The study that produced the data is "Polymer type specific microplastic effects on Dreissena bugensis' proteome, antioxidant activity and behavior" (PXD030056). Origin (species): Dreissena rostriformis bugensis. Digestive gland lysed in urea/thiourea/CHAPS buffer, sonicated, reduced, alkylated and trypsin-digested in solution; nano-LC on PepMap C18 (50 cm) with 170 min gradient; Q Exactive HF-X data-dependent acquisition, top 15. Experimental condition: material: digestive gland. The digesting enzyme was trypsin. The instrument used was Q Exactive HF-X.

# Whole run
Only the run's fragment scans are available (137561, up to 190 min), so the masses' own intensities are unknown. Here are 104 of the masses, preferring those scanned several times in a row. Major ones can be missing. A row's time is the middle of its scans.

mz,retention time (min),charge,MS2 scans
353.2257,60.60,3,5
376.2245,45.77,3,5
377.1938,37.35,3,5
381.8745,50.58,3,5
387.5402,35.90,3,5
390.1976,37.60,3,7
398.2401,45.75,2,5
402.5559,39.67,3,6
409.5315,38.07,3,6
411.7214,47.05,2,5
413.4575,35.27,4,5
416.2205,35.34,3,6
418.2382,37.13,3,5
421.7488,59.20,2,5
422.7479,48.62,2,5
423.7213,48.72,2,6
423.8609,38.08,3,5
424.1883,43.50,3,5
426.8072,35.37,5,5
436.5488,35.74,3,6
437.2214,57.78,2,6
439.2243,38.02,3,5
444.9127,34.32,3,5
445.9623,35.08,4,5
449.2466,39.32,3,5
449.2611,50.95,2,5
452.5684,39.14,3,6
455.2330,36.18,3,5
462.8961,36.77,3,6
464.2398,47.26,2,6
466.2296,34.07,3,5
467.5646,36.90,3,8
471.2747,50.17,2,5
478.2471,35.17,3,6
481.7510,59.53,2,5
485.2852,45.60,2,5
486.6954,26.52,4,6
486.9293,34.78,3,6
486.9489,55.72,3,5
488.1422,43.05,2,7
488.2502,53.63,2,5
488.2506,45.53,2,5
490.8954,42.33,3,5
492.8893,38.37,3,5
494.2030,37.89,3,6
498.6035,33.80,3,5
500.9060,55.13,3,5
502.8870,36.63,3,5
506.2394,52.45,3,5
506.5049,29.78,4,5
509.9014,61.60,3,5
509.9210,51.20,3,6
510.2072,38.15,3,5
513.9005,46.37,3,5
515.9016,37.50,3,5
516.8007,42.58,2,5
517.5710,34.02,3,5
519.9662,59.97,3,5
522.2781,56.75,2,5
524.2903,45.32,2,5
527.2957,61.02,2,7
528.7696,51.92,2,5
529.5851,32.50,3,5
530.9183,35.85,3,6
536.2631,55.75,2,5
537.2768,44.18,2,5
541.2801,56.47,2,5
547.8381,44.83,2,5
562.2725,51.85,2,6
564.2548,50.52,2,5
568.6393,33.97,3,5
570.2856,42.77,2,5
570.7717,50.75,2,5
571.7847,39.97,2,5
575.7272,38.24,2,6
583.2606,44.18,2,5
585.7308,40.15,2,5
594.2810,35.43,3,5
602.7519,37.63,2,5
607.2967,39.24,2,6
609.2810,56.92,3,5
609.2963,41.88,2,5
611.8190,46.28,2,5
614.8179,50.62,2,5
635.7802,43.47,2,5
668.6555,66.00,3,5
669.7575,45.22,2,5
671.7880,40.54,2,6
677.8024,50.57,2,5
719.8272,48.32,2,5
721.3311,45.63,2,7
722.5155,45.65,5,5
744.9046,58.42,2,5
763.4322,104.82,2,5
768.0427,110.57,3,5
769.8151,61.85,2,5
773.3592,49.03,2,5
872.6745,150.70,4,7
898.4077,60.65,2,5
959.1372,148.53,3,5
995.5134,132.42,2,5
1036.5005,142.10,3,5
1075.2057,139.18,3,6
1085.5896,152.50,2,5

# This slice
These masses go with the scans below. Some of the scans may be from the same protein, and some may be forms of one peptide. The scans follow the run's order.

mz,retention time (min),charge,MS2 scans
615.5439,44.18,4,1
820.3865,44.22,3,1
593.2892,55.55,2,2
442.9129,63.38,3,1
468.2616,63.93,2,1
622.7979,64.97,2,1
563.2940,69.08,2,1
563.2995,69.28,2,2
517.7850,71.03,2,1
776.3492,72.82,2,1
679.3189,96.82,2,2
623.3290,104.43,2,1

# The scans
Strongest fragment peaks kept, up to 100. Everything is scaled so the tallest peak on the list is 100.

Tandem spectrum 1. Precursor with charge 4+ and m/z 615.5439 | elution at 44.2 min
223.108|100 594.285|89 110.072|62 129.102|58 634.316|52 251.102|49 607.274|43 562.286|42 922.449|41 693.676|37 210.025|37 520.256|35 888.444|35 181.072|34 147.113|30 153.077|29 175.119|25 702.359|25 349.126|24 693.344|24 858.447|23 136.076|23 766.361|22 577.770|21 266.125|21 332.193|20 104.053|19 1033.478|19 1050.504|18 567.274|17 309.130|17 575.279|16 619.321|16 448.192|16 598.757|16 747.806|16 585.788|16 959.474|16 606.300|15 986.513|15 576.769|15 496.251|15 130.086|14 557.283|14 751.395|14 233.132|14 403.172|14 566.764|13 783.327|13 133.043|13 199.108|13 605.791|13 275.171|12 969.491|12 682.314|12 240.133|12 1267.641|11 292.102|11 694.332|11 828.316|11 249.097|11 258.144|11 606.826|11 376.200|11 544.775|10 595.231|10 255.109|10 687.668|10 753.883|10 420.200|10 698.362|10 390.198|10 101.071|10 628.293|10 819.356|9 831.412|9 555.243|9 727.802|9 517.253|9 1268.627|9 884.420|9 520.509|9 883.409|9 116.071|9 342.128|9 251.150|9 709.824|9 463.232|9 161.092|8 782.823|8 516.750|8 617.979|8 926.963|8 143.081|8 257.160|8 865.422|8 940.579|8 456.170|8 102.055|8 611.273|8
Fragment assignments:
175.12,y1
751.40,y6
376.20,y6 2+
888.44,y7
959.47,y8
557.28,y10 2+
585.79,y11 2+
1267.64,y12
634.32,y12 2+
698.36,y13 2+
617.98,y17 3+
693.34,y19 3+
520.26,y19 4+
251.10,b2
257.16,y2-NH3
753.88,y14-NH3 2+
223.11,a2
266.13,GAH internal
342.13,PED internal
456.17,PEDN internal
517.25,PGPGAH internal
555.24,PEDNV internal
101.07,imm(Q)
102.06,imm(E)
104.05,imm(M)
110.07,imm(H)
136.08,imm(Y)
520.51,y19 4+ M+1
693.68,y19 3+ M+1
Top candidate: SYMPEDNVQKPGPGAHHPENVR (prob. 99%)
Source protein: Outer dense fiber protein 3-like protein 2 (DPMN_111675, A0A9D4KEA7, Dreissena polymorpha)

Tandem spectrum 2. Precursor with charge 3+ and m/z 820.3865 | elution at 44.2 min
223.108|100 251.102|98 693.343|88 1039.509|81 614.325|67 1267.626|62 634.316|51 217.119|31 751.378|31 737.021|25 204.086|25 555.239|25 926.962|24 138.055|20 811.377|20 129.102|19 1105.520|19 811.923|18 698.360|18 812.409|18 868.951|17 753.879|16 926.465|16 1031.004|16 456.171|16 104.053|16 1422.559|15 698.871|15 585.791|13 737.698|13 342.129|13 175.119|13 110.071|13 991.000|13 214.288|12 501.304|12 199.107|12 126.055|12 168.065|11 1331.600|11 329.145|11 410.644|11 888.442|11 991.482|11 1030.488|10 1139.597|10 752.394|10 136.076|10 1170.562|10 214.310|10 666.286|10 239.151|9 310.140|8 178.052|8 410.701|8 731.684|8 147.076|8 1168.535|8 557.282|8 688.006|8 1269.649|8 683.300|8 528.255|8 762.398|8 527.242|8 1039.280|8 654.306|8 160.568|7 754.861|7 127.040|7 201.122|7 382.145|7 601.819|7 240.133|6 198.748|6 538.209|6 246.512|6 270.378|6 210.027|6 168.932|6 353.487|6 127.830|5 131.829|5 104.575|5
The same neutral mass as scan 1, at another charge and at about the same time. Recurring here: that scan's y6, y7, y10 2+, y11 2+, y12, y12 2+, y13 2+ and y19 3+.
Fragment assignments:
175.12,y1
614.33,y5
751.38,y6
888.44,y7
557.28,y10 2+
1170.56,y11
585.79,y11 2+
1267.63,y12
634.32,y12 2+
698.36,y13 2+
762.40,y14 2+
811.92,y15 2+
868.95,y16 2+
926.47,y17 2+
1039.51,y19 2+
693.34,y19 3+
737.02,y20 3+
251.10,b2
382.15,b3
753.88,y14-NH3 2+
1031.00,y19-NH3 2+
223.11,a2
329.15,DNV internal
342.13,PED internal
456.17,PEDN internal
555.24,PEDNV internal
683.30,PEDNVQ internal
104.05,imm(M)
110.07,imm(H)
136.08,imm(Y)
926.96,y17 2+ M+1
Top candidate: SYMPEDNVQKPGPGAHHPENVR (prob. 99%)
Source protein: Outer dense fiber protein 3-like protein 2 (DPMN_111675, A0A9D4KEA7, Dreissena polymorpha)

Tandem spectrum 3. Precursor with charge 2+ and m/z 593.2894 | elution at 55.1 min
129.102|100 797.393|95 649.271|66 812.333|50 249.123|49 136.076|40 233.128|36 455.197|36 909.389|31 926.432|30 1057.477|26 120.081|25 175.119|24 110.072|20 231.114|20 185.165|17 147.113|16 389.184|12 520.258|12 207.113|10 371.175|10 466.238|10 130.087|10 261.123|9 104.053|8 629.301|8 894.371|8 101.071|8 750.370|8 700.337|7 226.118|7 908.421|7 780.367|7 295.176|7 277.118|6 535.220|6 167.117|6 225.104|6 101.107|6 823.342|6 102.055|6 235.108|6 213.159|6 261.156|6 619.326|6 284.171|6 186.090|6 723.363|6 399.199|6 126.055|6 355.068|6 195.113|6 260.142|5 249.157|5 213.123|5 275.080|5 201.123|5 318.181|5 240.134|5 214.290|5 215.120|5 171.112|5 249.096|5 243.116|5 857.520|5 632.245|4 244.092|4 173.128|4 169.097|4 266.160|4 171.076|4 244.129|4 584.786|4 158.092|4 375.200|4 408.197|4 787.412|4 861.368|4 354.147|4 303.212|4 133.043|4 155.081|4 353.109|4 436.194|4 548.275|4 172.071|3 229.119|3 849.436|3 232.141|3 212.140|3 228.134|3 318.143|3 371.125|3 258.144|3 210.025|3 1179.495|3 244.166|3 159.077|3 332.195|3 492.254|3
Fragment assignments:
175.12,y1
232.14,y2
466.24,y4
629.30,y5
700.34,y6
797.39,y7
399.20,y7 2+
926.43,y8
1057.48,y9
260.14,b2
389.18,b3
158.09,y1-NH3
780.37,y7-NH3
908.42,y8-H2O
243.12,b2-NH3
371.18,b3-H2O
101.11,a1
102.06,imm(E)
104.05,imm(M)
120.08,imm(F)
136.08,imm(Y)
Top candidate: KMEPAYSFGR (prob. 99%)
Source protein: Outer dense fiber protein 3-like protein 2 (DPMN_111675, A0A9D4KEA7, Dreissena polymorpha)

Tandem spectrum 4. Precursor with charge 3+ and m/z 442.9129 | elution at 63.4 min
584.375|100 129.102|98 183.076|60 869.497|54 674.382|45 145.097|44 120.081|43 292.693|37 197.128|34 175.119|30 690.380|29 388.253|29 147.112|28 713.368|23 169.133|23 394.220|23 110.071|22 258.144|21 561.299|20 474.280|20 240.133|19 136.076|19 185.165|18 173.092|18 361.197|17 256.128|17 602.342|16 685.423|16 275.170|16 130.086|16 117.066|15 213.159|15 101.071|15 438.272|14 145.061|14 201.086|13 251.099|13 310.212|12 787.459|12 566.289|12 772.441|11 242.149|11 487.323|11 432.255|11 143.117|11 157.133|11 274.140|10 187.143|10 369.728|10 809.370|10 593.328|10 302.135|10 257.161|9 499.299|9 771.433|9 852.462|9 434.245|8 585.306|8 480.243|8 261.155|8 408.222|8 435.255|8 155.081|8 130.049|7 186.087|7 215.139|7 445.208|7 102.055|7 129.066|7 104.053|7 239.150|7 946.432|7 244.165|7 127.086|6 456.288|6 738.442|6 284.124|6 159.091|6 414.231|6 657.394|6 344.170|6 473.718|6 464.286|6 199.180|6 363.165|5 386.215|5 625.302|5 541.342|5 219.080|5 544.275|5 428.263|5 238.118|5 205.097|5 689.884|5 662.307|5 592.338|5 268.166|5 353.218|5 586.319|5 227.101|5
Fragment assignments:
175.12,y1
361.20,y2
474.28,y3
602.34,y4
772.44,y6
869.50,y7
435.26,y7 2+
499.30,y8 2+
145.06,b2
344.17,y2-NH3
585.31,y4-NH3
852.46,y7-NH3
117.07,a2
101.07,imm(Q)
159.09,imm(W)
Top candidate: GSGQKPGLQIWR (prob. 90%)
Source protein: Actin-modulator (DPMN_004108, A0A9D4RVD9, Dreissena polymorpha)

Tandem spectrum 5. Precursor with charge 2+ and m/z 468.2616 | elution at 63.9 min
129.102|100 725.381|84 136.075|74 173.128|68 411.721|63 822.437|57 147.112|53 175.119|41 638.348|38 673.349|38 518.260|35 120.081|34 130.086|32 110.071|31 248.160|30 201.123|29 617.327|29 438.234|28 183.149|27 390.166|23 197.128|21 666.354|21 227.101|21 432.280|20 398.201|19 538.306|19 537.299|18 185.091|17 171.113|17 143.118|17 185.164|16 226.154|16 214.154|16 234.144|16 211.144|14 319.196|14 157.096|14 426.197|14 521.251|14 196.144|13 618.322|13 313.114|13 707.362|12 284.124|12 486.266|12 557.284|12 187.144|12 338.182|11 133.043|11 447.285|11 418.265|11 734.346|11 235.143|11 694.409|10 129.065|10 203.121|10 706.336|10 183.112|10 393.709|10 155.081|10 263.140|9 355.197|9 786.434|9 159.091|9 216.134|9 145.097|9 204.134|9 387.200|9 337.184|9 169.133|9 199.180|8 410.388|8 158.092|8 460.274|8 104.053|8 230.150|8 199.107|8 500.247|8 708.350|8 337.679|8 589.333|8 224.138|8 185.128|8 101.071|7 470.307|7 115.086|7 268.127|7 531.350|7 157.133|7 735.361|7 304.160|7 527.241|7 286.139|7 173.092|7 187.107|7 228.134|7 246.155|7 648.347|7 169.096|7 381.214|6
Fragment assignments:
147.11,y1
234.14,y2
381.21,y3
438.23,y4
537.30,y5
638.35,y6
725.38,y7
822.44,y8
411.72,y8 2+
211.14,b2
129.10,y1-H2O
130.09,y1-NH3
216.13,y2-H2O
708.35,y7-NH3
183.15,a2
268.13,PST-H2O internal
286.14,PST internal
120.08,imm(F)
Top candidate: LPSTVGFSK (prob. 99%)
Source protein: Outer dense fiber protein 3-like protein 2 (DPMN_111675, A0A9D4KEA7, Dreissena polymorpha)

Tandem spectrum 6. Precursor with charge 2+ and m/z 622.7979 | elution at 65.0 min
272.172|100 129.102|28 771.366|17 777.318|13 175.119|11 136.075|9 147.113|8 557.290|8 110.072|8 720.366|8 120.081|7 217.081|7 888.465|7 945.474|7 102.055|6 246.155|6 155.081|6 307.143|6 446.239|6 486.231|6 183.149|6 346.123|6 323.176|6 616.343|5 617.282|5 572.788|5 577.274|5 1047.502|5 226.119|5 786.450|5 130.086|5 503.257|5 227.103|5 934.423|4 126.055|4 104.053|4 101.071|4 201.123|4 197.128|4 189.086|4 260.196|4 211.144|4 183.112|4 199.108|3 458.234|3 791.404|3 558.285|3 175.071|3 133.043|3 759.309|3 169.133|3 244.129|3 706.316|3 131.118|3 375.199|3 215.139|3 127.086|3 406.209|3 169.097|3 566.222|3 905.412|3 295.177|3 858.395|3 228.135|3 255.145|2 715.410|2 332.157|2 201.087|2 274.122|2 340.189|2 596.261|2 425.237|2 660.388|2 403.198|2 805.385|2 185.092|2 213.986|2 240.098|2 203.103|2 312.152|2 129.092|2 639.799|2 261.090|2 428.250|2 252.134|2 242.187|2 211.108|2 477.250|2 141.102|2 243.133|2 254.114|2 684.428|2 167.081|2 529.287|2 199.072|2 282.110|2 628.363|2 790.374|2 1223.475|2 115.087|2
Fragment assignments:
175.12,y1
272.17,y2
720.37,y6
791.40,y7
888.47,y8
945.47,y9
858.40,b9
255.15,y2-NH3
282.11,b3-H2O
175.07,a2
226.12,GPA internal
252.13,PGP internal
403.20,PAYA internal
486.23,PGPAY internal
136.08,imm(Y)
Top candidate: DSPGPAYAVDPR (prob. 99%)
Source protein: Outer dense fiber protein 3-like protein 2 (DPMN_111675, A0A9D4KEA7, Dreissena polymorpha)
Probable co-eluting peptide: LC(cam)ANHYVQPEMELKPNC(cam)GSDK, 4+, precursor 623.28. Ions: y1 147.11, b2 274.12, y5 566.22, b5 596.26, y7 777.32, y8 905.41

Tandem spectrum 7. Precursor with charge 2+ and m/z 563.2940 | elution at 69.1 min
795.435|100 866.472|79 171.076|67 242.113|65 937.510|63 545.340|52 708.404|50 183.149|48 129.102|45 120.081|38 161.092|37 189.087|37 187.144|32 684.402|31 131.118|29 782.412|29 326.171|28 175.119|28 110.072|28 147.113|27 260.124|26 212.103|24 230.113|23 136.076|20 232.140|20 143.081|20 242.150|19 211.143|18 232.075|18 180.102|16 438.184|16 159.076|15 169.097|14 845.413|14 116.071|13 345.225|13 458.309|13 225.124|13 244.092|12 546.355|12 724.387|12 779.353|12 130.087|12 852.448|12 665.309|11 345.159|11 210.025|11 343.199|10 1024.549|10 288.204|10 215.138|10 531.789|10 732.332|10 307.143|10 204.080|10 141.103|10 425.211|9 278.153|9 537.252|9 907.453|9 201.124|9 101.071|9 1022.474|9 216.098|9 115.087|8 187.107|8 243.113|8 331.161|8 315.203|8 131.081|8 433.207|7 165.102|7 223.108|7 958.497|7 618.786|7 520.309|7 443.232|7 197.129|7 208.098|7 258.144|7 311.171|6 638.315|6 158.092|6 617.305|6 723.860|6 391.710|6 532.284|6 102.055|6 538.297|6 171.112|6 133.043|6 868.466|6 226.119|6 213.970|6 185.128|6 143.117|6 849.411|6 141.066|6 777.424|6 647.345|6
Fragment assignments:
175.12,y1
232.14,y2
345.23,y3
458.31,y4
545.34,y5
708.40,y6
795.44,y7
866.47,y8
937.51,y9
1024.55,y10
189.09,b2
260.12,b3
331.16,b4
158.09,y1-NH3
777.42,y7-H2O
171.08,b2-H2O
242.11,b3-H2O
161.09,a2
115.09,AA-CO internal
131.08,SA-CO internal
141.07,SA-H2O internal
143.08,AA internal
143.12,IG-CO internal
159.08,SA internal
171.11,IG internal
201.12,SL internal
212.10,SAA-H2O internal
230.11,SAA internal
136.08,imm(Y)
Top candidate: TSAASYSLIGR (prob. 90%)
Source protein: Outer dense fiber protein 3-like protein 2 (DPMN_111675, A0A9D4KEA7, Dreissena polymorpha)

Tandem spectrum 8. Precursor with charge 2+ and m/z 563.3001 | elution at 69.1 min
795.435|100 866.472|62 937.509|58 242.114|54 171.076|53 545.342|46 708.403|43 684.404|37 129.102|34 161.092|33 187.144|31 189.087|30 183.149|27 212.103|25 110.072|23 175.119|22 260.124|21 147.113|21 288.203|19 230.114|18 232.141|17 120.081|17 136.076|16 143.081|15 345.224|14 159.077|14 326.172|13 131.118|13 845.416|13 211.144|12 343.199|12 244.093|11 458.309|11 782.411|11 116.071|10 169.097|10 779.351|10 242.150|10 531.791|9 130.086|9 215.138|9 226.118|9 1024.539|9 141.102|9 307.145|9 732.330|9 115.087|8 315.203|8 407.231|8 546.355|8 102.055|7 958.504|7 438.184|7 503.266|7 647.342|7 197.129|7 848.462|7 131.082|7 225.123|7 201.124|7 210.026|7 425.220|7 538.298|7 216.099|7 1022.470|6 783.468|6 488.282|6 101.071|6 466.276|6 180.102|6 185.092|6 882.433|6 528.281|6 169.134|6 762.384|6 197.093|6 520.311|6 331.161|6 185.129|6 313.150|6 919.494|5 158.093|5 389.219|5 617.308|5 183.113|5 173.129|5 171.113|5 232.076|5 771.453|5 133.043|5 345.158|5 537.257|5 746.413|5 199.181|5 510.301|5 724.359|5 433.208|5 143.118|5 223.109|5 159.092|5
Same precursor as scan 7 and at about the same time. Recurring here: that scan's y3, y4, y5, y6, y7, y8, y9 and y10.
Fragment assignments:
175.12,y1
232.14,y2
345.22,y3
458.31,y4
545.34,y5
708.40,y6
795.44,y7
866.47,y8
937.51,y9
1024.54,y10
189.09,b2
260.12,b3
331.16,b4
158.09,y1-NH3
389.22,y7-H2O 2+
848.46,y8-H2O
919.49,y9-H2O
171.08,b2-H2O
242.11,b3-H2O
313.15,b4-H2O
161.09,a2
115.09,AA-CO internal
131.08,SA-CO internal
143.08,AA internal
143.12,IG-CO internal
159.08,SA internal
171.11,IG internal
173.13,SL-CO internal
183.11,SL-H2O internal
201.12,SL internal
212.10,SAA-H2O internal
230.11,SAA internal
136.08,imm(Y)
Top candidate: TSAASYSLIGR (prob. 99%)
Source protein: Outer dense fiber protein 3-like protein 2 (DPMN_111675, A0A9D4KEA7, Dreissena polymorpha)

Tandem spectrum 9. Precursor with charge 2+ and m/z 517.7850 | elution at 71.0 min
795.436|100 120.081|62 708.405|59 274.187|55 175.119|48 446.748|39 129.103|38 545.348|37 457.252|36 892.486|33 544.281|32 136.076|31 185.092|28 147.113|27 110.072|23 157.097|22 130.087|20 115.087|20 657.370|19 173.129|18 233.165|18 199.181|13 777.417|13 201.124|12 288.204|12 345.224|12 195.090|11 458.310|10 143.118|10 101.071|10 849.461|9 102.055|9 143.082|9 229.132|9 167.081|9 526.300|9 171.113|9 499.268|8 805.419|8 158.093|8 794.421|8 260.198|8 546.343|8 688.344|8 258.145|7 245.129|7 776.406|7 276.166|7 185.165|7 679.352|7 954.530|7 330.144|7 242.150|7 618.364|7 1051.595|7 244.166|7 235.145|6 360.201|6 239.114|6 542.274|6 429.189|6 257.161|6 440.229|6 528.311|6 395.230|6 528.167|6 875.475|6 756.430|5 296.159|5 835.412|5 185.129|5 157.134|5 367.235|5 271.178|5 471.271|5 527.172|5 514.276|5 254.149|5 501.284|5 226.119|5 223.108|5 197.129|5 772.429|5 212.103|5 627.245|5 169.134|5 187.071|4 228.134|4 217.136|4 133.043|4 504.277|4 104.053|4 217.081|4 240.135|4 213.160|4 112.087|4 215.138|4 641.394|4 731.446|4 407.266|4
Fragment assignments:
175.12,y1
288.20,y2
345.22,y3
458.31,y4
708.41,y6
795.44,y7
892.49,y8
446.75,y8 2+
143.08,b2
240.14,b3
158.09,y1-NH3
271.18,y2-NH3
528.31,y5-NH3
115.09,a2
258.15,SLG internal
112.09,imm(R-NH3)
136.08,imm(Y)
Top candidate: AAPSYSLGIR (prob. 99%)
Source protein: Outer dense fiber protein 3-like protein 2 (DPMN_111675, A0A9D4KEA7, Dreissena polymorpha)

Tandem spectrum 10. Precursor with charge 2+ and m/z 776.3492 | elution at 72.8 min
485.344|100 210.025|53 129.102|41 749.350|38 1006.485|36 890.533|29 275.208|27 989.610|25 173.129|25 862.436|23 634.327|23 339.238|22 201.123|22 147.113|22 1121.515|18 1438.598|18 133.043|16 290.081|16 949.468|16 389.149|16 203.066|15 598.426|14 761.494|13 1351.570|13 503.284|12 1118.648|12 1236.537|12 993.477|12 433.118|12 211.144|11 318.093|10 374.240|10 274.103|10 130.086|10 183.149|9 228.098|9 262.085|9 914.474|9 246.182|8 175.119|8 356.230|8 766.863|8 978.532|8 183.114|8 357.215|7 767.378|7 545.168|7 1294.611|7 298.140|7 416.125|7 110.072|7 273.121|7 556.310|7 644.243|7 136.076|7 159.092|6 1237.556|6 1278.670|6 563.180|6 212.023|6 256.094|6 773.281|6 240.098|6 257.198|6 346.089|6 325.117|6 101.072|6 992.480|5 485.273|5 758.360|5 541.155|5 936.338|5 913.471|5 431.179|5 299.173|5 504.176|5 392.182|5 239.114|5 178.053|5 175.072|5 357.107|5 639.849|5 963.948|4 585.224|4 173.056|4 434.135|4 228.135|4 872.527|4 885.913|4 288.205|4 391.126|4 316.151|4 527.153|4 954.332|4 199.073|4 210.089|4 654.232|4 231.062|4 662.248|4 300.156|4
Fragment assignments: no ion series assigned
Top candidate: unknown

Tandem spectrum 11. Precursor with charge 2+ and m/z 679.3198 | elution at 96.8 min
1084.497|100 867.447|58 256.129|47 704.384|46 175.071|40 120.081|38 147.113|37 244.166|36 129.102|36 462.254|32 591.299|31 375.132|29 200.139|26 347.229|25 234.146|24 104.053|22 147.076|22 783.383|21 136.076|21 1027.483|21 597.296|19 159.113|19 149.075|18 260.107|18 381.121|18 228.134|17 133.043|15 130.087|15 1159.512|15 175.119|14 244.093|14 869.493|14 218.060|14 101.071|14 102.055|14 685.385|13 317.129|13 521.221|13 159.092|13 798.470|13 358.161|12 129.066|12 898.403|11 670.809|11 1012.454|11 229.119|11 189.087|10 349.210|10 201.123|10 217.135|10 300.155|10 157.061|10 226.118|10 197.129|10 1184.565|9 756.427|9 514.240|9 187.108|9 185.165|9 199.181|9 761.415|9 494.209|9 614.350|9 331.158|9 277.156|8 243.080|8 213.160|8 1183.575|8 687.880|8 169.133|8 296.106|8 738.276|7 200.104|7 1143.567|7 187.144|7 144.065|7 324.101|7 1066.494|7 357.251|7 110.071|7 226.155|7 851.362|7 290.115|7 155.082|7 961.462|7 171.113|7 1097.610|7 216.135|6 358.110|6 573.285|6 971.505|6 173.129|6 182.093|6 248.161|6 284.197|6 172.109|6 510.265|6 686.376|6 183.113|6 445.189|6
Fragment assignments:
147.11,y1
234.15,y2
347.23,y3
462.25,y4
591.30,y5
704.38,y6
867.45,y7
1027.48,y8
514.24,y8 2+
1084.50,y9
1183.58,y10
175.07,b2
331.16,b4
129.10,y1-H2O
130.09,y1-NH3
216.14,y2-H2O
573.29,y5-H2O
686.38,y6-H2O
1066.49,y9-H2O
157.06,b2-H2O
256.13,b3-H2O
147.08,a2
670.81,precursor-NH3 2+
317.13,VGC(cam) internal
358.16,LED internal
381.12,GC(cam)Y internal
494.21,GC(cam)YL internal
521.22,YLED internal
102.06,imm(E)
133.04,imm(C(cam))
136.08,imm(Y)
Top candidate: SSVGC(cam)YLEDLSK (prob. 99%)
Source protein: Outer dense fiber protein 3-like protein 2 (DPMN_111675, A0A9D4KEA7, Dreissena polymorpha)

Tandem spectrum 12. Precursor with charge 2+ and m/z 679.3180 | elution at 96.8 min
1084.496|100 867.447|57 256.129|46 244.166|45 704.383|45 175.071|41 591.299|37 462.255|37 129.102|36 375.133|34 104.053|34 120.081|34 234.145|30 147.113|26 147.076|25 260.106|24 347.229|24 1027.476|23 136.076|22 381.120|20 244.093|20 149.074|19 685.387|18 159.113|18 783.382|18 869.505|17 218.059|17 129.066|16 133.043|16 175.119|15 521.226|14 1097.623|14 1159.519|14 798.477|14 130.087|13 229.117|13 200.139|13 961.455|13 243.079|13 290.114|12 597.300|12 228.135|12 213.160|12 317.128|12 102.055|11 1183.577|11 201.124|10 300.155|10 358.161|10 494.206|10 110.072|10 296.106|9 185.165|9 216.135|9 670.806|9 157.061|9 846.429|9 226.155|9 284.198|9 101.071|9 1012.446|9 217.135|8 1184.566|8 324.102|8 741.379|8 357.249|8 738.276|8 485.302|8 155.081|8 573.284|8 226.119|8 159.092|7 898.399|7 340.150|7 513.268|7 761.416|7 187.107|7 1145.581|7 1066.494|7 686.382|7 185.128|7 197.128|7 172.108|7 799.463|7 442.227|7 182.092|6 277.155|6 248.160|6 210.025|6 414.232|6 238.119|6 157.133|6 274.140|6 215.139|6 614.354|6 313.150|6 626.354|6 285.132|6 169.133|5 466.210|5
The same precursor as scan 11 and at about the same time. The peaks in common include scan 11's y3, y4, y5, y6, y7, y8, y9 and y10.
Fragment assignments:
147.11,y1
234.15,y2
347.23,y3
462.26,y4
591.30,y5
704.38,y6
867.45,y7
1027.48,y8
1084.50,y9
1183.58,y10
175.07,b2
274.14,b3
129.10,y1-H2O
130.09,y1-NH3
216.14,y2-H2O
573.28,y5-H2O
1066.49,y9-H2O
157.06,b2-H2O
256.13,b3-H2O
313.15,b4-H2O
147.08,a2
670.81,precursor-NH3 2+
317.13,VGC(cam) internal
340.15,LED-H2O internal
358.16,LED internal
381.12,GC(cam)Y internal
494.21,GC(cam)YL internal
521.23,YLED internal
102.06,imm(E)
133.04,imm(C(cam))
136.08,imm(Y)
Top candidate: SSVGC(cam)YLEDLSK (prob. 99%)
Source protein: Outer dense fiber protein 3-like protein 2 (DPMN_111675, A0A9D4KEA7, Dreissena polymorpha)

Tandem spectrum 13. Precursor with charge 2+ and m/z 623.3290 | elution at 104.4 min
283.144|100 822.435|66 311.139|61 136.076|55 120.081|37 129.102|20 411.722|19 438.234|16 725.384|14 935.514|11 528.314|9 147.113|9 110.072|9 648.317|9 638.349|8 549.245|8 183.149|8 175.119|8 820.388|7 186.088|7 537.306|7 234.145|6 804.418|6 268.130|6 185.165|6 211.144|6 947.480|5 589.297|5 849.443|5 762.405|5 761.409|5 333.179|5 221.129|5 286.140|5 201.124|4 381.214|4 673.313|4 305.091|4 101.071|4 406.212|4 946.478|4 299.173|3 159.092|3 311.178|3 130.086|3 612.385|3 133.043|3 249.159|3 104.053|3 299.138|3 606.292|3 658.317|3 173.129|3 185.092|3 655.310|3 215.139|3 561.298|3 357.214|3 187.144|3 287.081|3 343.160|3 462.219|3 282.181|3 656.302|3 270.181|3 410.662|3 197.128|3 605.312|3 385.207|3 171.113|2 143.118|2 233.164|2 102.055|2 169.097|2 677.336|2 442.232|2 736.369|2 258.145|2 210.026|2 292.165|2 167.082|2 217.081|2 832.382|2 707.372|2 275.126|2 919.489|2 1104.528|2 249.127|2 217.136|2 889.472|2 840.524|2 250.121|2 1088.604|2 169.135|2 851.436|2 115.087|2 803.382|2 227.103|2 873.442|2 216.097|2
Compared with scan 5, the neutral mass is about 310.13 Da heavier. The peaks in common include that scan's y2, y3, y4, y5, y6, y7, y8 and y8 2+.
Fragment assignments:
147.11,y1
234.15,y2
381.21,y3
438.23,y4
537.31,y5
638.35,y6
725.38,y7
822.44,y8
411.72,y8 2+
935.51,y9
311.14,b2
129.10,y1-H2O
130.09,y1-NH3
707.37,y7-H2O
804.42,y8-H2O
406.21,b3-H2O
283.14,a2
167.08,PS-H2O internal
173.13,TV-CO internal
183.15,LP-CO internal
185.09,PS internal
201.12,TV internal
211.14,LP internal
258.15,TVG internal
268.13,PST-H2O internal
286.14,PST internal
385.21,PSTV internal
442.23,PSTVG internal
589.30,PSTVGF internal
120.08,imm(F)
136.08,imm(Y)
Top candidate: YFLPSTVGFSK (prob. 99%)
Source protein: Outer dense fiber protein 3-like protein 2 (DPMN_111675, A0A9D4KEA7, Dreissena polymorpha)

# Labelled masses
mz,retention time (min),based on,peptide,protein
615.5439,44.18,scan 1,SYMPEDNVQKPGPGAHHPENVR,Outer dense fiber protein 3-like protein 2 (A0A9D4KEA7)
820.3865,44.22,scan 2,SYMPEDNVQKPGPGAHHPENVR,Outer dense fiber protein 3-like protein 2 (A0A9D4KEA7)
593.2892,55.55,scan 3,KMEPAYSFGR,Outer dense fiber protein 3-like protein 2 (A0A9D4KEA7)
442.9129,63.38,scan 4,GSGQKPGLQIWR,Actin-modulator (A0A9D4RVD9)
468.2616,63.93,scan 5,LPSTVGFSK,Outer dense fiber protein 3-like protein 2 (A0A9D4KEA7)
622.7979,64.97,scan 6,DSPGPAYAVDPR,Outer dense fiber protein 3-like protein 2 (A0A9D4KEA7)
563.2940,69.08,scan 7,TSAASYSLIGR,Outer dense fiber protein 3-like protein 2 (A0A9D4KEA7)
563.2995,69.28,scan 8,TSAASYSLIGR,Outer dense fiber protein 3-like protein 2 (A0A9D4KEA7)
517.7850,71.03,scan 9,AAPSYSLGIR,Outer dense fiber protein 3-like protein 2 (A0A9D4KEA7)
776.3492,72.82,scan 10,not assigned,-
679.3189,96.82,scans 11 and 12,SSVGC(cam)YLEDLSK,Outer dense fiber protein 3-like protein 2 (A0A9D4KEA7)
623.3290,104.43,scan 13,YFLPSTVGFSK,Outer dense fiber protein 3-like protein 2 (A0A9D4KEA7)

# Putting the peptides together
- Scans 1, 2, 3, 5, 6, 7, 8, 9, 11, 12 and 13: 8 peptides of Outer dense fiber protein 3-like protein 2 (DPMN_111675, A0A9D4KEA7, Dreissena polymorpha). These scans cover residues 24-34, 40-49, 58-69, 151-173, 201-222 and 227-236 of its 248 residues.